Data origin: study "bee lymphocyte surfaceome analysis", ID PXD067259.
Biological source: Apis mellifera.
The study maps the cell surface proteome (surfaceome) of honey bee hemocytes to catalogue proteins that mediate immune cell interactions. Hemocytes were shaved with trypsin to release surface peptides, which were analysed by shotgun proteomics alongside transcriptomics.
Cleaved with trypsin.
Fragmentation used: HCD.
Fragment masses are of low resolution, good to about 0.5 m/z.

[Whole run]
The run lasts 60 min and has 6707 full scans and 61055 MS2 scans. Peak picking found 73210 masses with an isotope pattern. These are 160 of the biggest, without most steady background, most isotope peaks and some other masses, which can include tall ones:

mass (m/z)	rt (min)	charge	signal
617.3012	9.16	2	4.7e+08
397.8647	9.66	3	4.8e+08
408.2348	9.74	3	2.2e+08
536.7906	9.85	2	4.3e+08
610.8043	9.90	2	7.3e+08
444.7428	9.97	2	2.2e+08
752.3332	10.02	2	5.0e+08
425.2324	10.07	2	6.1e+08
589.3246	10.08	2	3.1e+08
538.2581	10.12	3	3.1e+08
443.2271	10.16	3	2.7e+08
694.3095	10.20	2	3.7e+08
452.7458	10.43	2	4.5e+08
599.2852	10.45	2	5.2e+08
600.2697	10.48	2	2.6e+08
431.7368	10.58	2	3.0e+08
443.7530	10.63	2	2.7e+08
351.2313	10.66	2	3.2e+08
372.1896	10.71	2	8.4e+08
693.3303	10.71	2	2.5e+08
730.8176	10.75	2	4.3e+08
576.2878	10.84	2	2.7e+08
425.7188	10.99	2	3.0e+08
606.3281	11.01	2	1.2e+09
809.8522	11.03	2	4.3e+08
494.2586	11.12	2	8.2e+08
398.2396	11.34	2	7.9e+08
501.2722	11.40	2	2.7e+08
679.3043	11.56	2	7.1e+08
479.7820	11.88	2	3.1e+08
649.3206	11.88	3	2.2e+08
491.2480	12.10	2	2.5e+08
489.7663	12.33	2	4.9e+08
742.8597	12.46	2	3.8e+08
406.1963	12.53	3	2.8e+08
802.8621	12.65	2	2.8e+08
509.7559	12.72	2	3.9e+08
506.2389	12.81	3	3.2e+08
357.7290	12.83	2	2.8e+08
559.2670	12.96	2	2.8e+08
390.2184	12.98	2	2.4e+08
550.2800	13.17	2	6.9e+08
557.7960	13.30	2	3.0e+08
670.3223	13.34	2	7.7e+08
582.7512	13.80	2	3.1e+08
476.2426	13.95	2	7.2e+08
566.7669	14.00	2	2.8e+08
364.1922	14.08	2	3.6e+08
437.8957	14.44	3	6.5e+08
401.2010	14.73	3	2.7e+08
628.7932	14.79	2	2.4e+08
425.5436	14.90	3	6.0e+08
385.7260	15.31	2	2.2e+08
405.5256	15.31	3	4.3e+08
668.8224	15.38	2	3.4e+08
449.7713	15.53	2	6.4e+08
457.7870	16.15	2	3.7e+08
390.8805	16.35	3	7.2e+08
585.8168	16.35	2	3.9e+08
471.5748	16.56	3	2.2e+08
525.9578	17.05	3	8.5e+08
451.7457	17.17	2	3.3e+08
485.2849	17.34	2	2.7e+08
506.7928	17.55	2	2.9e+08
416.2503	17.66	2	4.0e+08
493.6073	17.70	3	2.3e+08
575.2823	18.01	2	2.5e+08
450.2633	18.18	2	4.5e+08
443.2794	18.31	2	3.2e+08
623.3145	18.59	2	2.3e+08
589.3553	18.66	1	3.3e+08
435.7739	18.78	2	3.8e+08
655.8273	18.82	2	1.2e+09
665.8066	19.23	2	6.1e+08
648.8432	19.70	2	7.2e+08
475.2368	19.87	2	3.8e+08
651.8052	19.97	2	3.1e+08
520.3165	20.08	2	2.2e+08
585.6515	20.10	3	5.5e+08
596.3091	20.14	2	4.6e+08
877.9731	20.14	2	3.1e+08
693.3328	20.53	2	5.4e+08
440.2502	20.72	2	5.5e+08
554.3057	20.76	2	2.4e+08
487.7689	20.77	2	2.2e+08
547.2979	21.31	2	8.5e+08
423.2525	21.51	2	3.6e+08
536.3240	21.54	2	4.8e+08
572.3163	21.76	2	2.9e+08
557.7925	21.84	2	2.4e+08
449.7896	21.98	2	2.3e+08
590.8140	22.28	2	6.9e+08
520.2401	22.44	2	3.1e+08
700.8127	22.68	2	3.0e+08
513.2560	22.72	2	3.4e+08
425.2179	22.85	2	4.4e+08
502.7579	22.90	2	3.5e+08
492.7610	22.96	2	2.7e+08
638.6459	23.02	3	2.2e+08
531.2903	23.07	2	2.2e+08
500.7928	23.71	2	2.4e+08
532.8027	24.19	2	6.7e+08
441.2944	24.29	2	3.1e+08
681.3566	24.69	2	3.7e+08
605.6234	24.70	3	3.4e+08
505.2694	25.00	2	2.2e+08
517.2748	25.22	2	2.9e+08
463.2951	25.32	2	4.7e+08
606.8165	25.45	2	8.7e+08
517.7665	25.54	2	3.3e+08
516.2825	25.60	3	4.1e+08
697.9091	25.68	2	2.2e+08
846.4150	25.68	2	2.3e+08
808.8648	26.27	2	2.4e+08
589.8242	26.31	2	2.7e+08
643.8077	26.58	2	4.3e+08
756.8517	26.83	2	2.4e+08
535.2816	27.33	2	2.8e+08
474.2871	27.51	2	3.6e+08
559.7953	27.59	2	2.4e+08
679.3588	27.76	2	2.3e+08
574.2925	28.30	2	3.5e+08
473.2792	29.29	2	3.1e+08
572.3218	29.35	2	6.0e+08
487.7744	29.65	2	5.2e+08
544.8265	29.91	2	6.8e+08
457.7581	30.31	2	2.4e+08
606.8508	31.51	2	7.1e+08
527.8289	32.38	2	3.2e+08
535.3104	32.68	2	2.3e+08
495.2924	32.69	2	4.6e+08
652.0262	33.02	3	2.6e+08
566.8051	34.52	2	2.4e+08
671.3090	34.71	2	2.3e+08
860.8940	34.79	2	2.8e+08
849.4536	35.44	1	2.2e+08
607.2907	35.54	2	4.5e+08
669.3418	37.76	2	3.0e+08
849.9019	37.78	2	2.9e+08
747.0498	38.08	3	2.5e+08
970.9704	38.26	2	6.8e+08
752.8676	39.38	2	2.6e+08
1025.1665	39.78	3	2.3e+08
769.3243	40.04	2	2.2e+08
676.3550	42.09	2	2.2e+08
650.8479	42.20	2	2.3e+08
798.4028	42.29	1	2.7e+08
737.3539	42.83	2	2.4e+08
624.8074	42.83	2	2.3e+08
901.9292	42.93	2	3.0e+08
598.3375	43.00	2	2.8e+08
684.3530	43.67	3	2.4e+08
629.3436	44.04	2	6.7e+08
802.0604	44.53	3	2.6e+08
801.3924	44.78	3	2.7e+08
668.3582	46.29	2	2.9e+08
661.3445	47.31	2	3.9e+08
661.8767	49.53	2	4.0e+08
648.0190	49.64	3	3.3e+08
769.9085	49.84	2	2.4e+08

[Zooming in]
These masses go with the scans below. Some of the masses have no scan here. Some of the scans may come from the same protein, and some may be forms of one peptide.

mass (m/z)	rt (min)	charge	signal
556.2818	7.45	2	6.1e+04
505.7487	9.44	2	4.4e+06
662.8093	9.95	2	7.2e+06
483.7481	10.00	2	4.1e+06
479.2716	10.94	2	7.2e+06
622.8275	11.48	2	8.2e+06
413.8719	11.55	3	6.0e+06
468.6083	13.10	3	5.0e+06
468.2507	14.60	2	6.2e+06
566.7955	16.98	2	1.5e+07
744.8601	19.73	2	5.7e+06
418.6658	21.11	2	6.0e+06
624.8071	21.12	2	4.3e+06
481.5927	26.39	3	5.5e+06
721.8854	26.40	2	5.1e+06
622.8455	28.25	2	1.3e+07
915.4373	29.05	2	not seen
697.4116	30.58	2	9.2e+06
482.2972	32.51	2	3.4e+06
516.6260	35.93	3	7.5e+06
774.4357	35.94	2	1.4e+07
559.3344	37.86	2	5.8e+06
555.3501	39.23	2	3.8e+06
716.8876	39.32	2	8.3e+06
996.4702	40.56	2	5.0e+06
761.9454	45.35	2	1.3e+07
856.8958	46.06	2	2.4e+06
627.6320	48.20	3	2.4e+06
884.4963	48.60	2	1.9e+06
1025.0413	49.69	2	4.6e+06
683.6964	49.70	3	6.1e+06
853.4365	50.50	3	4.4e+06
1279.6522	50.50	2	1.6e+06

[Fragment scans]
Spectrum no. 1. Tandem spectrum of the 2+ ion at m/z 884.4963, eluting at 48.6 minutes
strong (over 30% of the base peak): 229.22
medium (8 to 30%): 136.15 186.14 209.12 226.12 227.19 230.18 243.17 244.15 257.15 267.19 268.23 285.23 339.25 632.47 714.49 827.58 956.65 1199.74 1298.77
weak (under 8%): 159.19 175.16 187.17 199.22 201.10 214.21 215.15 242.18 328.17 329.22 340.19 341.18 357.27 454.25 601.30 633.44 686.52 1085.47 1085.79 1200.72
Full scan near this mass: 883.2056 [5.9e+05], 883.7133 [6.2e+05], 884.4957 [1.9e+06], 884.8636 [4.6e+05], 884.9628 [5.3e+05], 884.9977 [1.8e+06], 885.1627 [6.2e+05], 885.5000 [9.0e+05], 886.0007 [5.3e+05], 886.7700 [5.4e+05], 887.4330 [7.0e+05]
Matched peaks: 229.22 [y2], 357.27 [y3], 186.14 [b2], 601.30 [b6], 714.49 [b7], 827.58 [b8], 956.65 [b9], 1085.79 [b10], 1199.74 [b11], 1298.77 [b12], 339.25 [y3-H2O], 686.52 [a7], 1200.72 [b11 M+1]
Possible sequences:
1. KGSITNILEENVIQPL	confident

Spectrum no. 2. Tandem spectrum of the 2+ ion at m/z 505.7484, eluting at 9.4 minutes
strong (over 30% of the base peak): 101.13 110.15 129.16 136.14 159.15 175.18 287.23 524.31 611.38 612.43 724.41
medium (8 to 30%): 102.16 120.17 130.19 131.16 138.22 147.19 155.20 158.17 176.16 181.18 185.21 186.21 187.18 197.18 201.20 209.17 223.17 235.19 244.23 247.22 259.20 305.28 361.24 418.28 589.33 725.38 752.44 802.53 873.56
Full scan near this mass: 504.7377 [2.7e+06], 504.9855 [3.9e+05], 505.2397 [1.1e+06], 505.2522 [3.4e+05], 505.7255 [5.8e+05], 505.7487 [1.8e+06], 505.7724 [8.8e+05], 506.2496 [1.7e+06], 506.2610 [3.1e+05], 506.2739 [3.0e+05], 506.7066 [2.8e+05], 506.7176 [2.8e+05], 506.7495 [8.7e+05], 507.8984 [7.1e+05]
Matched peaks: 175.18 [y1], 361.24 [y3], 524.31 [y4], 611.38 [y5], 724.41 [y6], 159.15 [b2], 287.23 [b3], 158.17 [y1-NH3], 259.20 [a3], 136.14 [Imm-Y], 612.43 [y5 M+1], 725.38 [y6 M+1]
Possible sequences:
1. TGQISYADR	confident

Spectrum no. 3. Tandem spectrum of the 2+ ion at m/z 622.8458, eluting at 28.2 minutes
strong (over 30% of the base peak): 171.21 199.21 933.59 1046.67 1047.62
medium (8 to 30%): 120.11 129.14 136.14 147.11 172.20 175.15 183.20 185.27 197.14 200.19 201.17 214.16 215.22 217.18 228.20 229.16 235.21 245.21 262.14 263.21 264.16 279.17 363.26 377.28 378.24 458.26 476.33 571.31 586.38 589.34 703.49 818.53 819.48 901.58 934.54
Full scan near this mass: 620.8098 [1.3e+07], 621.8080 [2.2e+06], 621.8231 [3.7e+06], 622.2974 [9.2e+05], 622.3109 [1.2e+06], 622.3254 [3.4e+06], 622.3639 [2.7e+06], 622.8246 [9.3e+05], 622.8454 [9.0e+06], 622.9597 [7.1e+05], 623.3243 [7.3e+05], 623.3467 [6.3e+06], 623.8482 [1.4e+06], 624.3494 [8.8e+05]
Matched peaks: 175.15 [y1], 262.14 [y2], 363.26 [y3], 476.33 [y4], 589.34 [y5], 703.49 [y6], 818.53 [y7], 933.59 [y8], 1046.67 [y9], 199.21 [b2], 245.21 [y2-NH3], 171.21 [a2], 458.26 [y4-H2O or y8-H2O++], 819.48 [y7 M+1], 934.54 [y8 M+1], 1047.62 [y9 M+1]
Possible sequences:
1. VVIDDNLITSR	confident

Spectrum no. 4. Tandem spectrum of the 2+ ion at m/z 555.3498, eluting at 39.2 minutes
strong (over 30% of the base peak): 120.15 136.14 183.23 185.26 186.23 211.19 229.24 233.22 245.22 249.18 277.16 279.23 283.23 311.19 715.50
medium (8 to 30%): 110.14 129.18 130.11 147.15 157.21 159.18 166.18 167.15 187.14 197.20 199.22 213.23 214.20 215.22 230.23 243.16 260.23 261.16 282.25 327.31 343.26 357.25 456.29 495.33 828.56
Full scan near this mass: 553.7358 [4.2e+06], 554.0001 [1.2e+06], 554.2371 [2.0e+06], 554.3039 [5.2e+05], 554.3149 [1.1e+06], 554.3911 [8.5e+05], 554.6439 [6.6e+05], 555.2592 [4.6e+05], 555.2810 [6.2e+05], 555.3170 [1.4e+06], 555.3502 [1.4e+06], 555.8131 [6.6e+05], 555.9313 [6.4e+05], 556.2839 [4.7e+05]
Matched peaks: 147.15 [y1], 260.23 [y2], 715.50 [y7], 828.56 [y8], 185.26 [b2], 282.25 [b3], 129.18 [y1-H2O], 243.16 [y2-NH3], 157.21 [a2]
Possible sequences:
1. LAPLAVDAVLK	confident

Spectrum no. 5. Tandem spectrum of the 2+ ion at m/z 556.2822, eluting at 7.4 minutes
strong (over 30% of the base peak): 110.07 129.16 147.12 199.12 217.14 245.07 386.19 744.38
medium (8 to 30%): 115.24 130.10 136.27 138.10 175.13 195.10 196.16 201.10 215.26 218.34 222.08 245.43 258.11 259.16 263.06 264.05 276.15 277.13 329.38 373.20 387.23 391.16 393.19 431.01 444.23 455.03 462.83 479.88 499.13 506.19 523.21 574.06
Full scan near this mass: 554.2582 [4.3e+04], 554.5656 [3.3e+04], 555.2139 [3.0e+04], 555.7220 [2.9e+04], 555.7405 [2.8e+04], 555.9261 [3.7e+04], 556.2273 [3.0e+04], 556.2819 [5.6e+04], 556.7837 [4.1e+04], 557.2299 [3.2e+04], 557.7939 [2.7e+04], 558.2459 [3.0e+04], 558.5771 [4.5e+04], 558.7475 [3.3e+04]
Matched peaks: 147.12 [y1], 386.19 [y4], 523.21 [y5], 277.13 [b2], 391.16 [b3], 129.16 [y1-H2O], 201.10 [y2-NH3], 259.16 [b2-H2O], 373.20 [b3-H2O], 110.07 [Imm-H], 387.23 [y4 M+1]
Possible sequences:
1. EM(ox)NVVHPAAK	confident

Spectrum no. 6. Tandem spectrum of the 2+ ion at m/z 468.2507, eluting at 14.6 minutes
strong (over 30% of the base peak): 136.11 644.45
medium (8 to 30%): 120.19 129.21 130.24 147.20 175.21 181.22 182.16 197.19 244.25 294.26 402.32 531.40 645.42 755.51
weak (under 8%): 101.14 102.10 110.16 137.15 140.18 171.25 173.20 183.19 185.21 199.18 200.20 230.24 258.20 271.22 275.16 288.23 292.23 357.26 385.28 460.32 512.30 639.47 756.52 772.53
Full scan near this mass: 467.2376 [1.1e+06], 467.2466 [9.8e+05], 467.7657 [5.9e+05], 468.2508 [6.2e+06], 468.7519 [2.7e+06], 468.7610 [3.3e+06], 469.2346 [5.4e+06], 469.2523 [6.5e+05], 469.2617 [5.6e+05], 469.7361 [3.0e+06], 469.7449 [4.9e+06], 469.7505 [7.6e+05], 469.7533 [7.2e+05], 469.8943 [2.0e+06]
Matched peaks: 175.21 [y1], 288.23 [y2], 402.32 [y3], 531.40 [y4], 644.45 [y5], 772.53 [y6], 292.23 [b2], 271.22 [y2-NH3], 385.28 [y3-NH3], 755.51 [y6-NH3], 275.16 [b2-NH3], 645.42 [y5 M+1], 756.52 [y6-NH3 M+1]
Possible sequences:
1. YQIENIR	confident

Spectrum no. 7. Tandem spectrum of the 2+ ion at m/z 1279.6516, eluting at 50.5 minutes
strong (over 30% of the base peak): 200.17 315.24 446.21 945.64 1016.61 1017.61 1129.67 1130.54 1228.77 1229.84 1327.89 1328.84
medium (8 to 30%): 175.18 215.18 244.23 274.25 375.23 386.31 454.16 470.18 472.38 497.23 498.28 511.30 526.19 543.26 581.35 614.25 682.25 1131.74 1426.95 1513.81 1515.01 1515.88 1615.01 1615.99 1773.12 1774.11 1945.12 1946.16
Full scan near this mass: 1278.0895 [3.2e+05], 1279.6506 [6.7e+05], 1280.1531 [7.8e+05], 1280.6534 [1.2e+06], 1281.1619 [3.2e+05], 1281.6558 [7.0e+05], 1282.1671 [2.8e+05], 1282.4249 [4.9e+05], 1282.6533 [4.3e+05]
Matched peaks: 175.18 [y1], 375.23 [y3], 446.21 [y4], 945.64 [y9], 1016.61 [y10], 1129.67 [y11], 1228.77 [y12], 1327.89 [y13], 1426.95 [y14], 1513.81 [y15], 1615.01 [y16], 1773.12 [y18], 1945.12 [y20], 200.17 [b2], 315.24 [b3], 543.26 [b5], 614.25 [b6], 526.19 [b5-NH3], 386.31 [a4], 1017.61 [y10 M+1], 1130.54 [y11 M+1], 1229.84 [y12 M+1], 1328.84 [y13 M+1], 1515.01 [y15 M+1], 1615.99 [y16 M+1], 1774.11 [y18 M+1]
Possible sequences:
1. AQDVEAGDGTTSVVVIAGSLLEAAER	confident

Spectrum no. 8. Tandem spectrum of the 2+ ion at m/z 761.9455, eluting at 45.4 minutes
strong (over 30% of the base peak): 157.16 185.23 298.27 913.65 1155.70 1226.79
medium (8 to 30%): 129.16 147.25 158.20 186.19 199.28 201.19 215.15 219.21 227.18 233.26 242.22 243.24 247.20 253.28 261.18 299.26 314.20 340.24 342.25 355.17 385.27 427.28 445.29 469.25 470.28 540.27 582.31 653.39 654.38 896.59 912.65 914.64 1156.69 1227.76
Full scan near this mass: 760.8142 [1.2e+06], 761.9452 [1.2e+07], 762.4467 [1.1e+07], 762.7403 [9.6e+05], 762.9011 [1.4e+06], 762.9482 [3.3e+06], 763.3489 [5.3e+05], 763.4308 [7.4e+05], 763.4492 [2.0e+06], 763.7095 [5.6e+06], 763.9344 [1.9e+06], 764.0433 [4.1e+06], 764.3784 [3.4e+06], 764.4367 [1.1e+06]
Matched peaks: 147.25 [y1], 912.65 [y8], 185.23 [b2], 298.27 [b3], 540.27 [b7], 129.16 [y1-H2O], 242.22 [y2-H2O], 243.24 [y2-NH3], 314.20 [y3-NH3], 427.28 [y4-NH3], 157.16 [a2]
Possible sequences:
1. ALIAGGGAPEIELALK	probable

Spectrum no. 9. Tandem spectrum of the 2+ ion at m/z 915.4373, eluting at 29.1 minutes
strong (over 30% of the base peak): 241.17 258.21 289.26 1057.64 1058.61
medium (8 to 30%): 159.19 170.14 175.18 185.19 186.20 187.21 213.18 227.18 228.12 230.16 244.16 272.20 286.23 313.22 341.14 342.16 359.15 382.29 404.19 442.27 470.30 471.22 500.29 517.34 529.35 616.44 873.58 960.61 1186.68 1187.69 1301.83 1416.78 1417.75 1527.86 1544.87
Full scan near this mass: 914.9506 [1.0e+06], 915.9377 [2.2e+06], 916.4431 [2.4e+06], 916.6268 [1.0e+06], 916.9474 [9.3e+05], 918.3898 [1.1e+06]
Matched peaks: 175.18 [y1], 289.26 [y2], 404.19 [y3], 517.34 [y4], 616.44 [y5], 873.58 [y8], 960.61 [y9], 1057.64 [y10], 1186.68 [y11], 1301.83 [y12], 1416.78 [y13], 1544.87 [y14], 286.23 [b2], 529.35 [b4], 272.20 [y2-NH3], 500.29 [y4-NH3], 1527.86 [y14-NH3], 258.21 [a2], 1058.61 [y10 M+1], 1187.69 [y11 M+1], 1417.75 [y13 M+1]
Possible sequences:
1. WVQDDEPSGSIVLDNR	confident

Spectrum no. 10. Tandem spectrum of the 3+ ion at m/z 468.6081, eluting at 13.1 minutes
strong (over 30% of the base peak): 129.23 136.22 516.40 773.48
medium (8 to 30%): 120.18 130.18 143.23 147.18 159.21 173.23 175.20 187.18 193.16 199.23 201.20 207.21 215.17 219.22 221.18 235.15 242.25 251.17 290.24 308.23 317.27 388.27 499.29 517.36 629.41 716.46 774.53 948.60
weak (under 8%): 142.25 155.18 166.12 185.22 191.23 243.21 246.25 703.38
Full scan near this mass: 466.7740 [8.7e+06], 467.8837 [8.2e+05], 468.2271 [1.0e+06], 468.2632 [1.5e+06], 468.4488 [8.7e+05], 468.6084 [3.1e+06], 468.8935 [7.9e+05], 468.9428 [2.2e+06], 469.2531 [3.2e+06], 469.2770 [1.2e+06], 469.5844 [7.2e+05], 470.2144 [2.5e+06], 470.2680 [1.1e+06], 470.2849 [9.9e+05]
Matched peaks: 147.18 [y1], 317.27 [y3], 517.36 [y5], 187.18 [b2], 629.41 [b12++], 129.23 [y1-H2O], 242.25 [y2-H2O], 499.29 [y5-H2O], 159.21 [a2 or y3++]
Possible sequences:
1. VSKIDSEKLSGIK	probable

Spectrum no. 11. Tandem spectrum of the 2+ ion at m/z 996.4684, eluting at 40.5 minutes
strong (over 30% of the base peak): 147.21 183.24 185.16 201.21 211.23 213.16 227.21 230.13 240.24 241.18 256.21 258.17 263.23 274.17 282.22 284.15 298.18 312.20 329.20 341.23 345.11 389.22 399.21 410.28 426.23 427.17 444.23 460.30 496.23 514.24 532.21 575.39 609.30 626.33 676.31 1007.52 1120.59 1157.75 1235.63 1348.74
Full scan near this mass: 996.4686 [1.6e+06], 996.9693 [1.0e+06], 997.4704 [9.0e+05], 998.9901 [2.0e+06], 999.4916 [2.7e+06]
Matched peaks: 147.21 [y1], 389.22 [y3], 460.30 [y4], 575.39 [y5], 676.31 [y6], 1007.52 [y9], 1120.59 [y10], 1235.63 [y11], 1348.74 [y12], 258.17 [b2], 329.20 [b3], 444.23 [b4], 240.24 [b2-H2O], 241.18 [b2-NH3], 312.20 [b3-NH3], 426.23 [b4-H2O], 427.17 [b4-NH3], 514.24 [b5-NH3], 626.33 [b6-H2O], 230.13 [a2]
Possible sequences:
1. QEADSLIDLSDETDALEK	confident

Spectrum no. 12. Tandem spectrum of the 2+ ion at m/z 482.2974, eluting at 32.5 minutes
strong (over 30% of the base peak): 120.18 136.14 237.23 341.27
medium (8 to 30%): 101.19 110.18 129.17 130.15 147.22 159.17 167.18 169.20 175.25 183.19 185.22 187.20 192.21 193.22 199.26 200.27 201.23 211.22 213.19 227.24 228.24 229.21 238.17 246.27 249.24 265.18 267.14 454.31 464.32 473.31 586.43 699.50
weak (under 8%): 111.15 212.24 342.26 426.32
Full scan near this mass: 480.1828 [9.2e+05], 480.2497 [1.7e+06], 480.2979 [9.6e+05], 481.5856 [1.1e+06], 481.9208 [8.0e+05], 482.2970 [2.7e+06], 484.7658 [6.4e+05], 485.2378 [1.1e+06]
Matched peaks: 147.22 [y1], 246.27 [y2], 586.43 [y5], 699.50 [y6], 265.18 [b2], 129.17 [y1-H2O], 130.15 [y1-NH3], 228.24 [y2-H2O], 341.27 [y3-H2O], 237.23 [a2 or y4++], 136.14 [Imm-Y]
Possible sequences:
1. TYILNIVK	confident

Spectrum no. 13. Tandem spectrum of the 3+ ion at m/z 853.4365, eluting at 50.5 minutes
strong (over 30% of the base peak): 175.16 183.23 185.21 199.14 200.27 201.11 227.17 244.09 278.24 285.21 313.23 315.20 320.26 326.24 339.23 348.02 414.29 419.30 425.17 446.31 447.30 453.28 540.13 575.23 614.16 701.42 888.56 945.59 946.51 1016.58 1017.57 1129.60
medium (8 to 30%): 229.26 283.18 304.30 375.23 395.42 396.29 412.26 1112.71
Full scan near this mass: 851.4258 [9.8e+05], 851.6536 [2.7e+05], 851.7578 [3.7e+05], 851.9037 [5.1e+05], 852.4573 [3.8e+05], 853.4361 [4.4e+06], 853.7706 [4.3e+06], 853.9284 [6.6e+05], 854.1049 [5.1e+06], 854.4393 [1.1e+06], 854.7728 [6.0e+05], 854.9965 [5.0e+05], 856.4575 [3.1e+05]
The same neutral mass as scan 7, at another charge and at about the same time. The peaks in common include scan 7's b3, y1, y3, y4, y9, y10 and y11.
Matched peaks: 175.16 [y1], 304.30 [y2], 375.23 [y3], 446.31 [y4], 575.23 [y5], 888.56 [y8], 945.59 [y9], 1016.58 [y10], 1129.60 [y11], 315.20 [b3], 414.29 [b4], 1112.71 [y11-NH3], 946.51 [y9 M+1]
Possible sequences:
1. AQDVEAGDGTTSVVVIAGSLLEAAER	confident

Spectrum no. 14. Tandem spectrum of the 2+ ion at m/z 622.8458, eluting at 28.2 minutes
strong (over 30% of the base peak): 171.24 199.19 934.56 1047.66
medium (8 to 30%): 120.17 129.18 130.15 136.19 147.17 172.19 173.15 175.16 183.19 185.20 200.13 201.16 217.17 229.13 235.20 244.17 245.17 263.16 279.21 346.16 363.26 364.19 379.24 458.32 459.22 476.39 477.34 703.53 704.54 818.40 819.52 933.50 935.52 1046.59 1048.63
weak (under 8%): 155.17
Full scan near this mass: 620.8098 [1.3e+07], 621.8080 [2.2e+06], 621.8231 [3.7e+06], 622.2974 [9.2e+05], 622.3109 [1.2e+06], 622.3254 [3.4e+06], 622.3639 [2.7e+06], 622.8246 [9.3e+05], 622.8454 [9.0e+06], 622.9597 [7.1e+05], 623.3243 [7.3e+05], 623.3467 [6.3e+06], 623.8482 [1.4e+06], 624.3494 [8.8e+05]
The same precursor as scan 3 and at about the same time. Recurring here: that scan's b2, y1, y3, y4, y6, y7, y8 and y9.
Matched peaks: 175.16 [y1], 363.26 [y3], 476.39 [y4], 703.53 [y6], 818.40 [y7], 933.50 [y8], 1046.59 [y9], 199.19 [b2], 244.17 [y2-H2O], 346.16 [y3-NH3], 171.24 [a2], 458.32 [y4-H2O or y8-H2O++]
Possible sequences:
1. VVIDDNLITSR	confident

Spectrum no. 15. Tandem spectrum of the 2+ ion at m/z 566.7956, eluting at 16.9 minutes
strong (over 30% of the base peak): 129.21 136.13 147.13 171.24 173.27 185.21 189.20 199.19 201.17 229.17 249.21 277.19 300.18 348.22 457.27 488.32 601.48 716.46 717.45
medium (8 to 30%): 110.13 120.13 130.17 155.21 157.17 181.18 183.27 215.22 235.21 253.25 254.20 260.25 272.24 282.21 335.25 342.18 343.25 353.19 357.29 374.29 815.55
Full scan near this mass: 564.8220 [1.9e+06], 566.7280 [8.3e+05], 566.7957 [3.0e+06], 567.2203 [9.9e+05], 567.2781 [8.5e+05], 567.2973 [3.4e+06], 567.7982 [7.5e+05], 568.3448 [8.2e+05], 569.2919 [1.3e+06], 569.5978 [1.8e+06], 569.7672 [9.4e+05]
Matched peaks: 147.13 [y1], 260.25 [y2], 374.29 [y3], 488.32 [y4], 601.48 [y5], 716.46 [y6], 815.55 [y7], 129.21 [y1-H2O], 357.29 [y3-NH3], 199.19 [b2-H2O], 300.18 [b3-H2O], 189.20 [a2], 717.45 [y6 M+1]
Possible sequences:
1. ESTVDLNNIK	confident

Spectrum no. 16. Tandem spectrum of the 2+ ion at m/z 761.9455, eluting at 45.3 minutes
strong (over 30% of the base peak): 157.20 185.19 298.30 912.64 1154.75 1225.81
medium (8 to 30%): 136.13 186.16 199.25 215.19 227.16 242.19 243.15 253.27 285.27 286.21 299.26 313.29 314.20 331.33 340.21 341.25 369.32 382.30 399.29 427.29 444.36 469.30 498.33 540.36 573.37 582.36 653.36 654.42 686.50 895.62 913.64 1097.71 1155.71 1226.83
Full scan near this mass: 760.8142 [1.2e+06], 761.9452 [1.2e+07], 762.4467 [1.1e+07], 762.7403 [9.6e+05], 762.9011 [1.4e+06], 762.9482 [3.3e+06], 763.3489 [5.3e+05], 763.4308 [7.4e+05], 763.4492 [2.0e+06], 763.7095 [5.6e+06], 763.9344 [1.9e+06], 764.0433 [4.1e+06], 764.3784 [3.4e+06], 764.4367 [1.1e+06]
The same precursor as scan 8 and at about the same time. The peaks in common include that scan's b2, b3, b7 and y8.
Matched peaks: 331.33 [y3], 444.36 [y4], 573.37 [y5], 686.50 [y6], 912.64 [y8], 1097.71 [y11], 1154.75 [y12], 1225.81 [y13], 185.19 [b2], 298.30 [b3], 369.32 [b4], 540.36 [b7], 242.19 [y2-H2O], 313.29 [y3-H2O], 314.20 [y3-NH3], 427.29 [y4-NH3], 895.62 [y8-NH3], 157.20 [a2], 913.64 [y8 M+1], 1155.71 [y12 M+1], 1226.83 [y13 M+1]
Possible sequences:
1. ALIAGGGAPEIELALK	confident

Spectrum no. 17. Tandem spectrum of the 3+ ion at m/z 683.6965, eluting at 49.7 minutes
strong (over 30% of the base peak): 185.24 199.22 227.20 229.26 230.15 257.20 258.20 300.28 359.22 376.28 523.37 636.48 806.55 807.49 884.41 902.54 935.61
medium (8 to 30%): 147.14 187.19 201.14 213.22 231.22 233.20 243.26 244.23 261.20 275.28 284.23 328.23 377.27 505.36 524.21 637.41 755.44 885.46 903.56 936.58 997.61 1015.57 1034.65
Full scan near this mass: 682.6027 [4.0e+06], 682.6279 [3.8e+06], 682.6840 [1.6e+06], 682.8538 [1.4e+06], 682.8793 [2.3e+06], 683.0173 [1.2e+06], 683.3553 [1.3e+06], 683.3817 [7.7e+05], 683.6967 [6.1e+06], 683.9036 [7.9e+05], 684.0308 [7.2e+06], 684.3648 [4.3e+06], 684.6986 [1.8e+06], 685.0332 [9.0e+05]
Matched peaks: 147.14 [y1], 275.28 [y2], 376.28 [y3], 523.37 [y4], 636.48 [y5], 806.55 [y7], 935.61 [y8], 1034.65 [y9], 902.54 [b9], 1015.57 [b10], 257.20 [y2-H2O], 258.20 [y2-NH3], 359.22 [y3-NH3], 505.36 [y4-H2O], 997.61 [b10-H2O], 377.27 [y3 M+1], 524.21 [y4 M+1], 637.41 [y5 M+1], 807.49 [y7 M+1], 903.56 [b9 M+1], 936.58 [y8 M+1]
Possible sequences:
1. LGGTVEDTELVEGLIFTQK	confident

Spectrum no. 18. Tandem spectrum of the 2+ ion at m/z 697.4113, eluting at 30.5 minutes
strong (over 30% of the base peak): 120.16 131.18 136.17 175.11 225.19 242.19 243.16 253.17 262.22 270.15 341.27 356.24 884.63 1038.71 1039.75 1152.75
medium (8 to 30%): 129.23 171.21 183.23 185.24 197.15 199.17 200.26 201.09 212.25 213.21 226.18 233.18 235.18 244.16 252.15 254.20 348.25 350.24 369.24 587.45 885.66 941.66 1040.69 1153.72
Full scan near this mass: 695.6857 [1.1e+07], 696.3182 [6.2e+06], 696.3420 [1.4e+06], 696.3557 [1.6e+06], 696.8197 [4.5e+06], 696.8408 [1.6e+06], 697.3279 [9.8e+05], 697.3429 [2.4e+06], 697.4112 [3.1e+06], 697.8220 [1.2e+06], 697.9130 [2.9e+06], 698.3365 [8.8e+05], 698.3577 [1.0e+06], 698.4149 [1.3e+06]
Matched peaks: 175.11 [y1], 587.45 [y5], 884.63 [y8], 941.66 [y9], 1038.71 [y10], 1152.75 [y11], 242.19 [b2], 356.24 [b3], 369.24 [y3-H2O], 225.19 [b2-NH3], 885.66 [y8 M+1], 1039.75 [y10 M+1], 1153.72 [y11 M+1]
Possible sequences:
1. IQNPGPTVTVLVR	confident

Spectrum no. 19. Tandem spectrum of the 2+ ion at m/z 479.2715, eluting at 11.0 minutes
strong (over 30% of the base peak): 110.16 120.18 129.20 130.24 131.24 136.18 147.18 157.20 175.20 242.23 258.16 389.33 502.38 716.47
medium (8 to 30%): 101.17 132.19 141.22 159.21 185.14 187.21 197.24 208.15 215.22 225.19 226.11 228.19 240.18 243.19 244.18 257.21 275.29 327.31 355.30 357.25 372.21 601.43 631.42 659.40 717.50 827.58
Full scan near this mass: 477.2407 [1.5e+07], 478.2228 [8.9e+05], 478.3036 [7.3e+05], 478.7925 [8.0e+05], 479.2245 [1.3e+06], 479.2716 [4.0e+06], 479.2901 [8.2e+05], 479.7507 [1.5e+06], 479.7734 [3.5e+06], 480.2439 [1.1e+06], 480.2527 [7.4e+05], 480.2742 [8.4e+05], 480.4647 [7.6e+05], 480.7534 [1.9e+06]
Matched peaks: 147.18 [y1], 275.29 [y2], 389.33 [y3], 502.38 [y4], 601.43 [y5], 716.47 [y6], 242.23 [b2], 357.25 [b3], 129.20 [y1-H2O], 257.21 [y2-H2O], 258.16 [y2-NH3], 372.21 [y3-NH3], 225.19 [b2-NH3], 717.50 [y6 M+1]
Possible sequences:
1. LQDVINQK	confident

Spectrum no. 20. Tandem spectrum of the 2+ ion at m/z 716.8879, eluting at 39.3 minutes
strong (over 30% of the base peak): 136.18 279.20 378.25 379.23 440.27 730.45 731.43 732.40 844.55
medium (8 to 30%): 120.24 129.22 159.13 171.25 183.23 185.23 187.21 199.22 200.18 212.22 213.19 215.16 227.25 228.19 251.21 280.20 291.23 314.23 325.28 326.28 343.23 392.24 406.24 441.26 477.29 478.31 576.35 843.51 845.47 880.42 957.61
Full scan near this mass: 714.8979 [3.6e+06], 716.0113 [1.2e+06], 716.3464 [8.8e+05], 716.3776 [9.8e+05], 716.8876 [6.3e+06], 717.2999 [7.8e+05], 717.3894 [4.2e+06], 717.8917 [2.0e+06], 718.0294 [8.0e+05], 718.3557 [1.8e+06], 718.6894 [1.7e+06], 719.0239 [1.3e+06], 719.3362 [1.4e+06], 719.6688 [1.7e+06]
Matched peaks: 291.23 [y3], 406.24 [y4], 576.35 [y6], 730.45 [y8], 843.51 [y9], 279.20 [b2], 378.25 [b3], 477.29 [b4], 129.22 [y1-H2O], 251.21 [a2]
Possible sequences:
1. YDVVILPGGLDGSK	confident

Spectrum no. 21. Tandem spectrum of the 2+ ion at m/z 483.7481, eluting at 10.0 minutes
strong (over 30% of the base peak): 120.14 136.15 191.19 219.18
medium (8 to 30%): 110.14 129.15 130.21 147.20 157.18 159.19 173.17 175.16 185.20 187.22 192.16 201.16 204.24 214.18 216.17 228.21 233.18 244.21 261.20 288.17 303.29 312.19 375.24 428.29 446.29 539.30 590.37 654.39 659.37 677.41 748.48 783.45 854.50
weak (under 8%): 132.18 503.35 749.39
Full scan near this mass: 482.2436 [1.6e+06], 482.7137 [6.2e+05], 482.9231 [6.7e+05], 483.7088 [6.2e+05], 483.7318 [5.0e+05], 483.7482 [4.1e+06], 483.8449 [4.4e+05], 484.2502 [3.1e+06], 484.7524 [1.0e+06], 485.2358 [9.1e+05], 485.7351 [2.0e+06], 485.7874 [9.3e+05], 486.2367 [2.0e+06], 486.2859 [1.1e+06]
Matched peaks: 147.20 [y1], 204.24 [y2], 303.29 [y3], 503.35 [y5], 590.37 [y6], 677.41 [y7], 748.48 [y8], 219.18 [b2], 129.15 [y1-H2O], 187.22 [y2-NH3], 659.37 [y7-H2O], 201.16 [b2-H2O], 446.29 [b5-H2O], 191.19 [a2], 120.14 [Imm-F], 749.39 [y8 M+1]
Possible sequences:
1. AFASSAEVGK	confident

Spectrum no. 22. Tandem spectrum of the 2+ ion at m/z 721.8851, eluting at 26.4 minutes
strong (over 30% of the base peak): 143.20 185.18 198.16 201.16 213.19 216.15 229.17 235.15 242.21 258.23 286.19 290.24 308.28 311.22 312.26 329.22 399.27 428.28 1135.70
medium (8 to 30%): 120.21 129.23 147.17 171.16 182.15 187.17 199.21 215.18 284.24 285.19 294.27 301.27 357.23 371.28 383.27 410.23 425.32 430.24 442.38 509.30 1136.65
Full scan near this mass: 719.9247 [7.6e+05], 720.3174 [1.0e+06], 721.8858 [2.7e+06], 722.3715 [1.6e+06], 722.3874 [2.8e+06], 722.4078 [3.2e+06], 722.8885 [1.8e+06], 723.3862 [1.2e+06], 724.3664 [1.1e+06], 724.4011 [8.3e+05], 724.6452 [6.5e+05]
Matched peaks: 147.17 [y1], 509.30 [y4], 1135.70 [y10], 171.16 [b2], 308.28 [b3], 410.23 [b8++], 129.23 [y1-H2O], 290.24 [b3-H2O], 143.20 [a2], 120.21 [Imm-F], 1136.65 [y10 M+1]
Possible sequences:
1. GIHPTLISDSFQK	probable

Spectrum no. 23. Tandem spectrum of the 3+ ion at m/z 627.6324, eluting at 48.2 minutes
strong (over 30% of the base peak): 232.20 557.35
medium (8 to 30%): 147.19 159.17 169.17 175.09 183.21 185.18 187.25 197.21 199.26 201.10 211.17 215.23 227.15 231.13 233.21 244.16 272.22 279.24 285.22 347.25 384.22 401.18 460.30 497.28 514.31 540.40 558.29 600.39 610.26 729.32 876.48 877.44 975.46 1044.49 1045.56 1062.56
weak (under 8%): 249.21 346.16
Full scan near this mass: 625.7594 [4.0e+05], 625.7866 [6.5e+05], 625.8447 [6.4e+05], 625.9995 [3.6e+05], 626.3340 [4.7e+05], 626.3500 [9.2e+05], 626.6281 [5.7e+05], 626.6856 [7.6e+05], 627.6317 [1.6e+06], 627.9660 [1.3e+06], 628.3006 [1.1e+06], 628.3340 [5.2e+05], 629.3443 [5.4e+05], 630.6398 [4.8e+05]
Matched peaks: 175.09 [y1], 232.20 [y2], 347.25 [y3], 460.30 [y4], 557.35 [y5], 279.24 [y5++], 231.13 [b2], 346.16 [b3], 729.32 [b6], 876.48 [b7], 975.46 [b8], 1062.56 [b9], 1044.49 [b9-H2O], 558.29 [y5 M+1], 877.44 [b7 M+1], 1045.56 [b9-H2O M+1]
Possible sequences:
1. DDDVFHFVSYVPIDGR	confident

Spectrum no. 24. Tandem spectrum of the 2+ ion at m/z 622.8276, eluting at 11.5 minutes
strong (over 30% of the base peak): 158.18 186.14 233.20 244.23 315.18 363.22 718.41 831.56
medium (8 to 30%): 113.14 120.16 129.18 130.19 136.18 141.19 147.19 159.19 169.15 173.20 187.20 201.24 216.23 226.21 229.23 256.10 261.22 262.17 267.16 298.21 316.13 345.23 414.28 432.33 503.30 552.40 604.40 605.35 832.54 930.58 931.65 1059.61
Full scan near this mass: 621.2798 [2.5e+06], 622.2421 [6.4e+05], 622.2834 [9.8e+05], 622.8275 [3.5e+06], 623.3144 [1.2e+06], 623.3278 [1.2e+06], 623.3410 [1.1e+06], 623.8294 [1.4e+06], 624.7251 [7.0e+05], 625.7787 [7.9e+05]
Matched peaks: 147.19 [y1], 244.23 [y2], 345.23 [y3], 432.33 [y4], 503.30 [y5], 604.40 [y6], 718.41 [y7], 831.56 [y8], 930.58 [y9], 1059.61 [y10], 186.14 [b2], 315.18 [b3], 414.28 [b4], 129.18 [y1-H2O], 226.21 [y2-H2O], 169.15 [b2-NH3], 298.21 [b3-NH3], 158.18 [a2], 832.54 [y8 M+1], 931.65 [y9 M+1]
Possible sequences:
1. NAEVINTASTPK	confident

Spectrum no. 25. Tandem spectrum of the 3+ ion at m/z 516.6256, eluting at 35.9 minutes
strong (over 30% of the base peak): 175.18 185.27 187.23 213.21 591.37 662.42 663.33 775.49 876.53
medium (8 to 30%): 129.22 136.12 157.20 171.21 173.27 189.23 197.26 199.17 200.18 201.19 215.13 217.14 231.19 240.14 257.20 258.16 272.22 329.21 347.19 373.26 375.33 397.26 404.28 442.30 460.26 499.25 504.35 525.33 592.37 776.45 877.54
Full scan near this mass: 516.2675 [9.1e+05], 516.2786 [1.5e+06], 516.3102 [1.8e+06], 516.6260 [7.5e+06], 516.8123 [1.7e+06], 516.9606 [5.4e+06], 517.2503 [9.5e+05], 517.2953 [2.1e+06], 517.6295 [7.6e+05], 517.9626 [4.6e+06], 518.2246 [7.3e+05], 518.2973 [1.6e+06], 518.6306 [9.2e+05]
Matched peaks: 175.18 [y1], 375.33 [y3], 504.35 [y4], 591.37 [y5], 662.42 [y6], 775.49 [y7], 876.53 [y8], 213.21 [b2], 157.20 [y1-H2O], 257.20 [y2-NH3], 185.27 [a2], 272.22 [a3], 373.26 [a4], 592.37 [y5 M+1], 663.33 [y6 M+1], 776.45 [y7 M+1], 877.54 [y8 M+1]
Possible sequences:
1. LVSTSAITLASETVR	confident

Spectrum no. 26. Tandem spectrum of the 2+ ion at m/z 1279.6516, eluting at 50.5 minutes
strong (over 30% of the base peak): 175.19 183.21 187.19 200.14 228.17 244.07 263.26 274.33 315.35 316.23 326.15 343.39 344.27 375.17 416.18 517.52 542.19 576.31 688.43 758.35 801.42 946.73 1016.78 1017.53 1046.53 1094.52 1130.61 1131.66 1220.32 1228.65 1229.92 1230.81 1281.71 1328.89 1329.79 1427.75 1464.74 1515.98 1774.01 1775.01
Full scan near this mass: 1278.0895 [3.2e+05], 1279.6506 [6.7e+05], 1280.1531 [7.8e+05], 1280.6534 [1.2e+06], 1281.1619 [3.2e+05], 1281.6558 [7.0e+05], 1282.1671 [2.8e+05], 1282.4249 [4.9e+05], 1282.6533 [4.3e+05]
The same precursor as scan 7 and at about the same time. The peaks in common include scan 7's b2, b3, y1, y3, y10 and y12.
Matched peaks: 175.19 [y1], 375.17 [y3], 688.43 [y6], 801.42 [y7], 1016.78 [y10], 1228.65 [y12], 200.14 [b2], 315.35 [b3], 183.21 [b2-NH3]
Possible sequences:
1. AQDVEAGDGTTSVVVIAGSLLEAAER	probable

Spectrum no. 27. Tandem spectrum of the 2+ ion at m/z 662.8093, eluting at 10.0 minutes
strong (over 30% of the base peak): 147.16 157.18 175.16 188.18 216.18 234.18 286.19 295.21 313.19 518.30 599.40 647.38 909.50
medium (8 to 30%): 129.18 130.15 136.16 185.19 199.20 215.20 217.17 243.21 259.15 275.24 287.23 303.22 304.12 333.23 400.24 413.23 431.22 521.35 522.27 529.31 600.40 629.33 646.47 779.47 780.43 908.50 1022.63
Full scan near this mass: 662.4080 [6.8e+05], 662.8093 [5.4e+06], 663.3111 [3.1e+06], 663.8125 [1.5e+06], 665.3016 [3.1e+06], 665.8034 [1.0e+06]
Matched peaks: 234.18 [y2], 333.23 [y3], 521.35 [y5], 779.47 [y7], 908.50 [y8], 175.16 [b2], 304.12 [b3], 129.18 [y1-H2O], 157.18 [b2-H2O], 286.19 [b3-H2O], 518.30 [a5], 147.16 [y1 or a2]
Possible sequences:
1. SSELEEESTVSK	confident

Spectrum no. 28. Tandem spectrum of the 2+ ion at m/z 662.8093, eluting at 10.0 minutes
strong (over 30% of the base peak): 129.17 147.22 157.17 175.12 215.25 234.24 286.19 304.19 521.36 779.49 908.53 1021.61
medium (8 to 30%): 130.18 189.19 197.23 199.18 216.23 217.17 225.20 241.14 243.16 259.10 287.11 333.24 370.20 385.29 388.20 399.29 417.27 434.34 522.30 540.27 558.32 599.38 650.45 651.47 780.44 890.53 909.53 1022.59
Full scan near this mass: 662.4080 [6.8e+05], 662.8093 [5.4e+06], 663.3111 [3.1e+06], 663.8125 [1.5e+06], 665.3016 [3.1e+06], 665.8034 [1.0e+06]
The same precursor as scan 27 and at about the same time. The peaks in common include that scan's b2, b3, y2, y3, y5, y7 and y8.
Matched peaks: 147.22 [y1], 234.24 [y2], 333.24 [y3], 434.34 [y4], 521.36 [y5], 650.45 [y6], 779.49 [y7], 908.53 [y8], 1021.61 [y9], 175.12 [b2], 304.19 [b3], 417.27 [b4], 129.17 [y1-H2O], 217.17 [y2-NH3], 890.53 [y8-H2O], 157.17 [b2-H2O], 286.19 [b3-H2O], 399.29 [b4-H2O], 651.47 [y6 M+1], 780.44 [y7 M+1], 909.53 [y8 M+1], 1022.59 [y9 M+1]
Possible sequences:
1. SSELEEESTVSK	confident

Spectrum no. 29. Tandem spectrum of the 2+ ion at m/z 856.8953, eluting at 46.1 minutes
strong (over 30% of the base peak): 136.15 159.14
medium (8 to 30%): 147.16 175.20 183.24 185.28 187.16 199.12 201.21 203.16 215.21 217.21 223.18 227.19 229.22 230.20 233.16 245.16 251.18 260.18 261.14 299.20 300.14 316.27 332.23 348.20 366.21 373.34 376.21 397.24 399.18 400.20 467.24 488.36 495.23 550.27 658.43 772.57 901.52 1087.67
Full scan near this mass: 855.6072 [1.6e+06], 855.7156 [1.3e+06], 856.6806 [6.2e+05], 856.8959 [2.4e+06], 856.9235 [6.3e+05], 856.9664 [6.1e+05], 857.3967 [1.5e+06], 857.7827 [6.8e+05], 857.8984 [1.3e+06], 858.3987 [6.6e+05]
Matched peaks: 147.16 [y1], 260.18 [y2], 373.34 [y3], 488.36 [y4], 658.43 [y6], 772.57 [y7], 901.52 [y8], 1087.67 [y9], 251.18 [b2], 366.21 [b3], 495.23 [b4], 233.16 [b2-H2O], 348.20 [b3-H2O], 223.18 [a2], 467.24 [a4], 159.14 [Imm-W]
Possible sequences:
1. YSDEMWENGIDLIK	confident

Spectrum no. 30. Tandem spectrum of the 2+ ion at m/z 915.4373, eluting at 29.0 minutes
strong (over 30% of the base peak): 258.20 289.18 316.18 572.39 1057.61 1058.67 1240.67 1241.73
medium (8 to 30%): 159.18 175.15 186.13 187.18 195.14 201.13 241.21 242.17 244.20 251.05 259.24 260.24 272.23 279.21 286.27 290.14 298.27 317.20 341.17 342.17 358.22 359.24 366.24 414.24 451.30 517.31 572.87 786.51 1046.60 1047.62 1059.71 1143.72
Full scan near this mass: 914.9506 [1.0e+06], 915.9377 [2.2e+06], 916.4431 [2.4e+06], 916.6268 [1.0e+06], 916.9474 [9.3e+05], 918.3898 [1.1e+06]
Same precursor as scan 9 and at about the same time. The peaks in common include scan 9's b2, y1, y2, y4 and y10.
Matched peaks: 175.15 [y1], 289.18 [y2], 517.31 [y4], 1057.61 [y10], 286.27 [b2], 414.24 [b3], 272.23 [y2-NH3], 258.20 [a2]
Possible sequences:
1. WVQDDEPSGSIVLDNR	probable

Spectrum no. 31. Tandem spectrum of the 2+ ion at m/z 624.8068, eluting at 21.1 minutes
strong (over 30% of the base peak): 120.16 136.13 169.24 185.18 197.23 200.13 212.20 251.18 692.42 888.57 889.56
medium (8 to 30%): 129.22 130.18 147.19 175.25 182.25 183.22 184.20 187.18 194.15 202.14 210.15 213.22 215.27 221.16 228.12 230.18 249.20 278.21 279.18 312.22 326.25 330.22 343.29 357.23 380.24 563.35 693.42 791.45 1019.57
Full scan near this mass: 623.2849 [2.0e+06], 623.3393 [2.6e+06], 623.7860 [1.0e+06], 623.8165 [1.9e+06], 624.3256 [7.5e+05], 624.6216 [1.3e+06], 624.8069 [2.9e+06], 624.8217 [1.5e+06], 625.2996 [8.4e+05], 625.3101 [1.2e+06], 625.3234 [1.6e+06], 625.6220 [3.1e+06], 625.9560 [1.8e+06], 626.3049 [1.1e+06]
Matched peaks: 175.25 [y1], 563.35 [y5], 692.42 [y6], 791.45 [y7], 888.57 [y8], 1019.57 [y9], 230.18 [b2], 212.20 [b2-H2O], 343.29 [b3-H2O], 202.14 [a2], 693.42 [y6 M+1], 889.56 [y8 M+1]
Possible sequences:
1. QTMPVESAVMR	confident

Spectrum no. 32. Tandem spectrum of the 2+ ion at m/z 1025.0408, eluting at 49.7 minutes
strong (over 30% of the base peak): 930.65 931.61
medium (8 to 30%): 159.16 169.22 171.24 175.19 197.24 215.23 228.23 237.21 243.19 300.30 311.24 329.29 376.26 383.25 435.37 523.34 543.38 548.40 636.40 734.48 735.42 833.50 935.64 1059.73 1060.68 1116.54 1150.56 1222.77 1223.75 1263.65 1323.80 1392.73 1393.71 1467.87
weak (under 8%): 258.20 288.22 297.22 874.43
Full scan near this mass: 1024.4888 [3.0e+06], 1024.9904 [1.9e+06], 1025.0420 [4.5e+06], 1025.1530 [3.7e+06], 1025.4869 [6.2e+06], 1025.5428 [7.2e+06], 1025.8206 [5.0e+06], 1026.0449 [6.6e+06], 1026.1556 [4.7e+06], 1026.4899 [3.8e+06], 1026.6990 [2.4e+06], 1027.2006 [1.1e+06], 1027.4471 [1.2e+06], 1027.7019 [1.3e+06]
Same neutral mass as scan 17, at another charge and at about the same time. Shared peaks include that scan's y3, y4, y5 and y8.
Matched peaks: 376.26 [y3], 523.34 [y4], 636.40 [y5], 935.64 [y8], 171.24 [b2], 228.23 [b3], 329.29 [b4], 258.20 [y2-NH3], 311.24 [b4-H2O], 874.43 [a9]
Possible sequences:
1. LGGTVEDTELVEGLIFTQK	probable

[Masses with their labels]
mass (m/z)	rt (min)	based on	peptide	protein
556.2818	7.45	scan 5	EM(ox)NVVHPAAK	T-complex protein 1 subunit delta (A0A7M7R9Q8)
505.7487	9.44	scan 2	TGQISYADR	NADH dehydrogenase [ubiquinone] 1 beta subcomplex subunit 4 (A0A7M7FYH4)
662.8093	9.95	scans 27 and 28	SSELEEESTVSK	MKI67 FHA domain-interacting nucleolar phosphoprotein-like (A0A7M7GYY4)
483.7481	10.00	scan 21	AFASSAEVGK	Protein dj-1beta (A0A7M7GPV3)
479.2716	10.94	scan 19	LQDVINQK	Protein dj-1beta (A0A7M7GPV3)
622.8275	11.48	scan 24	NAEVINTASTPK	MKI67 FHA domain-interacting nucleolar phosphoprotein-like (A0A7M7GYY4)
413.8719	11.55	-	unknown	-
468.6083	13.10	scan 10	VSKIDSEKLSGIK	-
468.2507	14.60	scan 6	YQIENIR	Ubiquitin carboxyl-terminal hydrolase (A0A7M7R8I8)
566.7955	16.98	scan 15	ESTVDLNNIK	T-complex protein 1 subunit delta (A0A7M7R9Q8)
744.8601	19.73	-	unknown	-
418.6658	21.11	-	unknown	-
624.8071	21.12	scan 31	QTMPVESAVMR	NADH dehydrogenase [ubiquinone] 1 beta subcomplex subunit 4 (A0A7M7FYH4)
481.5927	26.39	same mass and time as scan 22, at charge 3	GIHPTLISDSFQK	T-complex protein 1 subunit delta (A0A7M7R9Q8)
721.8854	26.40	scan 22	GIHPTLISDSFQK	T-complex protein 1 subunit delta (A0A7M7R9Q8)
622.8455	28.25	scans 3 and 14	VVIDDNLITSR	Protein dj-1beta (A0A7M7GPV3)
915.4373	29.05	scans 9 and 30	WVQDDEPSGSIVLDNR	Ubiquitin carboxyl-terminal hydrolase (A0A7M7R8I8)
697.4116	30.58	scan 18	IQNPGPTVTVLVR	T-complex protein 1 subunit delta (A0A7M7R9Q8)
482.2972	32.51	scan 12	TYILNIVK	T-complex protein 1 subunit delta (A0A7M7R9Q8)
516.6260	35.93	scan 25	LVSTSAITLASETVR	T-complex protein 1 subunit delta (A0A7M7R9Q8)
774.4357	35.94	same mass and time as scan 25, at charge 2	LVSTSAITLASETVR	T-complex protein 1 subunit delta (A0A7M7R9Q8)
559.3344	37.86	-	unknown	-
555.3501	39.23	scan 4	LAPLAVDAVLK	T-complex protein 1 subunit delta (A0A7M7R9Q8)
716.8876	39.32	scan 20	YDVVILPGGLDGSK	Protein dj-1beta (A0A7M7GPV3)
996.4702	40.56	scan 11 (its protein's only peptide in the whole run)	QEADSLIDLSDETDALEK	TOM1-like protein 2 isoform X1 (A0A7M7G020) (rests on one peptide)
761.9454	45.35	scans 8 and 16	ALIAGGGAPEIELALK	T-complex protein 1 subunit delta (A0A7M7R9Q8)
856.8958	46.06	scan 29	YSDEMWENGIDLIK	Ferritin (A0A7M7R7Z9)
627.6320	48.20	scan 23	DDDVFHFVSYVPIDGR	Ubiquitin carboxyl-terminal hydrolase (A0A7M7R8I8)
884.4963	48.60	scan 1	KGSITNILEENVIQPL	T-complex protein 1 subunit delta (A0A7M7R9Q8)
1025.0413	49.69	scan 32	LGGTVEDTELVEGLIFTQK	T-complex protein 1 subunit delta (A0A7M7R9Q8)
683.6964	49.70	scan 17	LGGTVEDTELVEGLIFTQK	T-complex protein 1 subunit delta (A0A7M7R9Q8)
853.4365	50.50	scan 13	AQDVEAGDGTTSVVVIAGSLLEAAER	T-complex protein 1 subunit delta (A0A7M7R9Q8)
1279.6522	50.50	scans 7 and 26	AQDVEAGDGTTSVVVIAGSLLEAAER	T-complex protein 1 subunit delta (A0A7M7R9Q8)

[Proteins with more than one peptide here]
- Scans 1, 4, 5, 7, 8, 12, 13, 15, 16, 17, 18, 22, 25, 26 and 32: 11 peptides of T-complex protein 1 subunit delta (551275, A0A7M7R9Q8). These scans cover residues 74-83, 91-116, 121-133, 177-187, 194-203, 208-226, 276-283, 373-385, 414-429 and 491-521 of its 534 residues.
- Scans 2 and 31: 2 peptides of NADH dehydrogenase [ubiquinone] 1 beta subcomplex subunit 4 (725315, A0A7M7FYH4). These scans cover residues 44-54 and 104-112 of its 117 residues.
- Scans 3, 14, 19, 20 and 21: 4 peptides of Protein dj-1beta (LOC551882, A0A7M7GPV3). These scans cover residues 94-125 and 179-189 of its 222 residues.
- Scans 6, 9, 23 and 30: 3 peptides of Ubiquitin carboxyl-terminal hydrolase (413813, A0A7M7R8I8). These scans cover residues 58-73, 159-174 and 262-268 of its 311 residues.
- Scans 24, 27 and 28: 2 peptides of MKI67 FHA domain-interacting nucleolar phosphoprotein-like (552509, A0A7M7GYY4). These scans cover residues 25-36 and 49-60 of its 238 residues.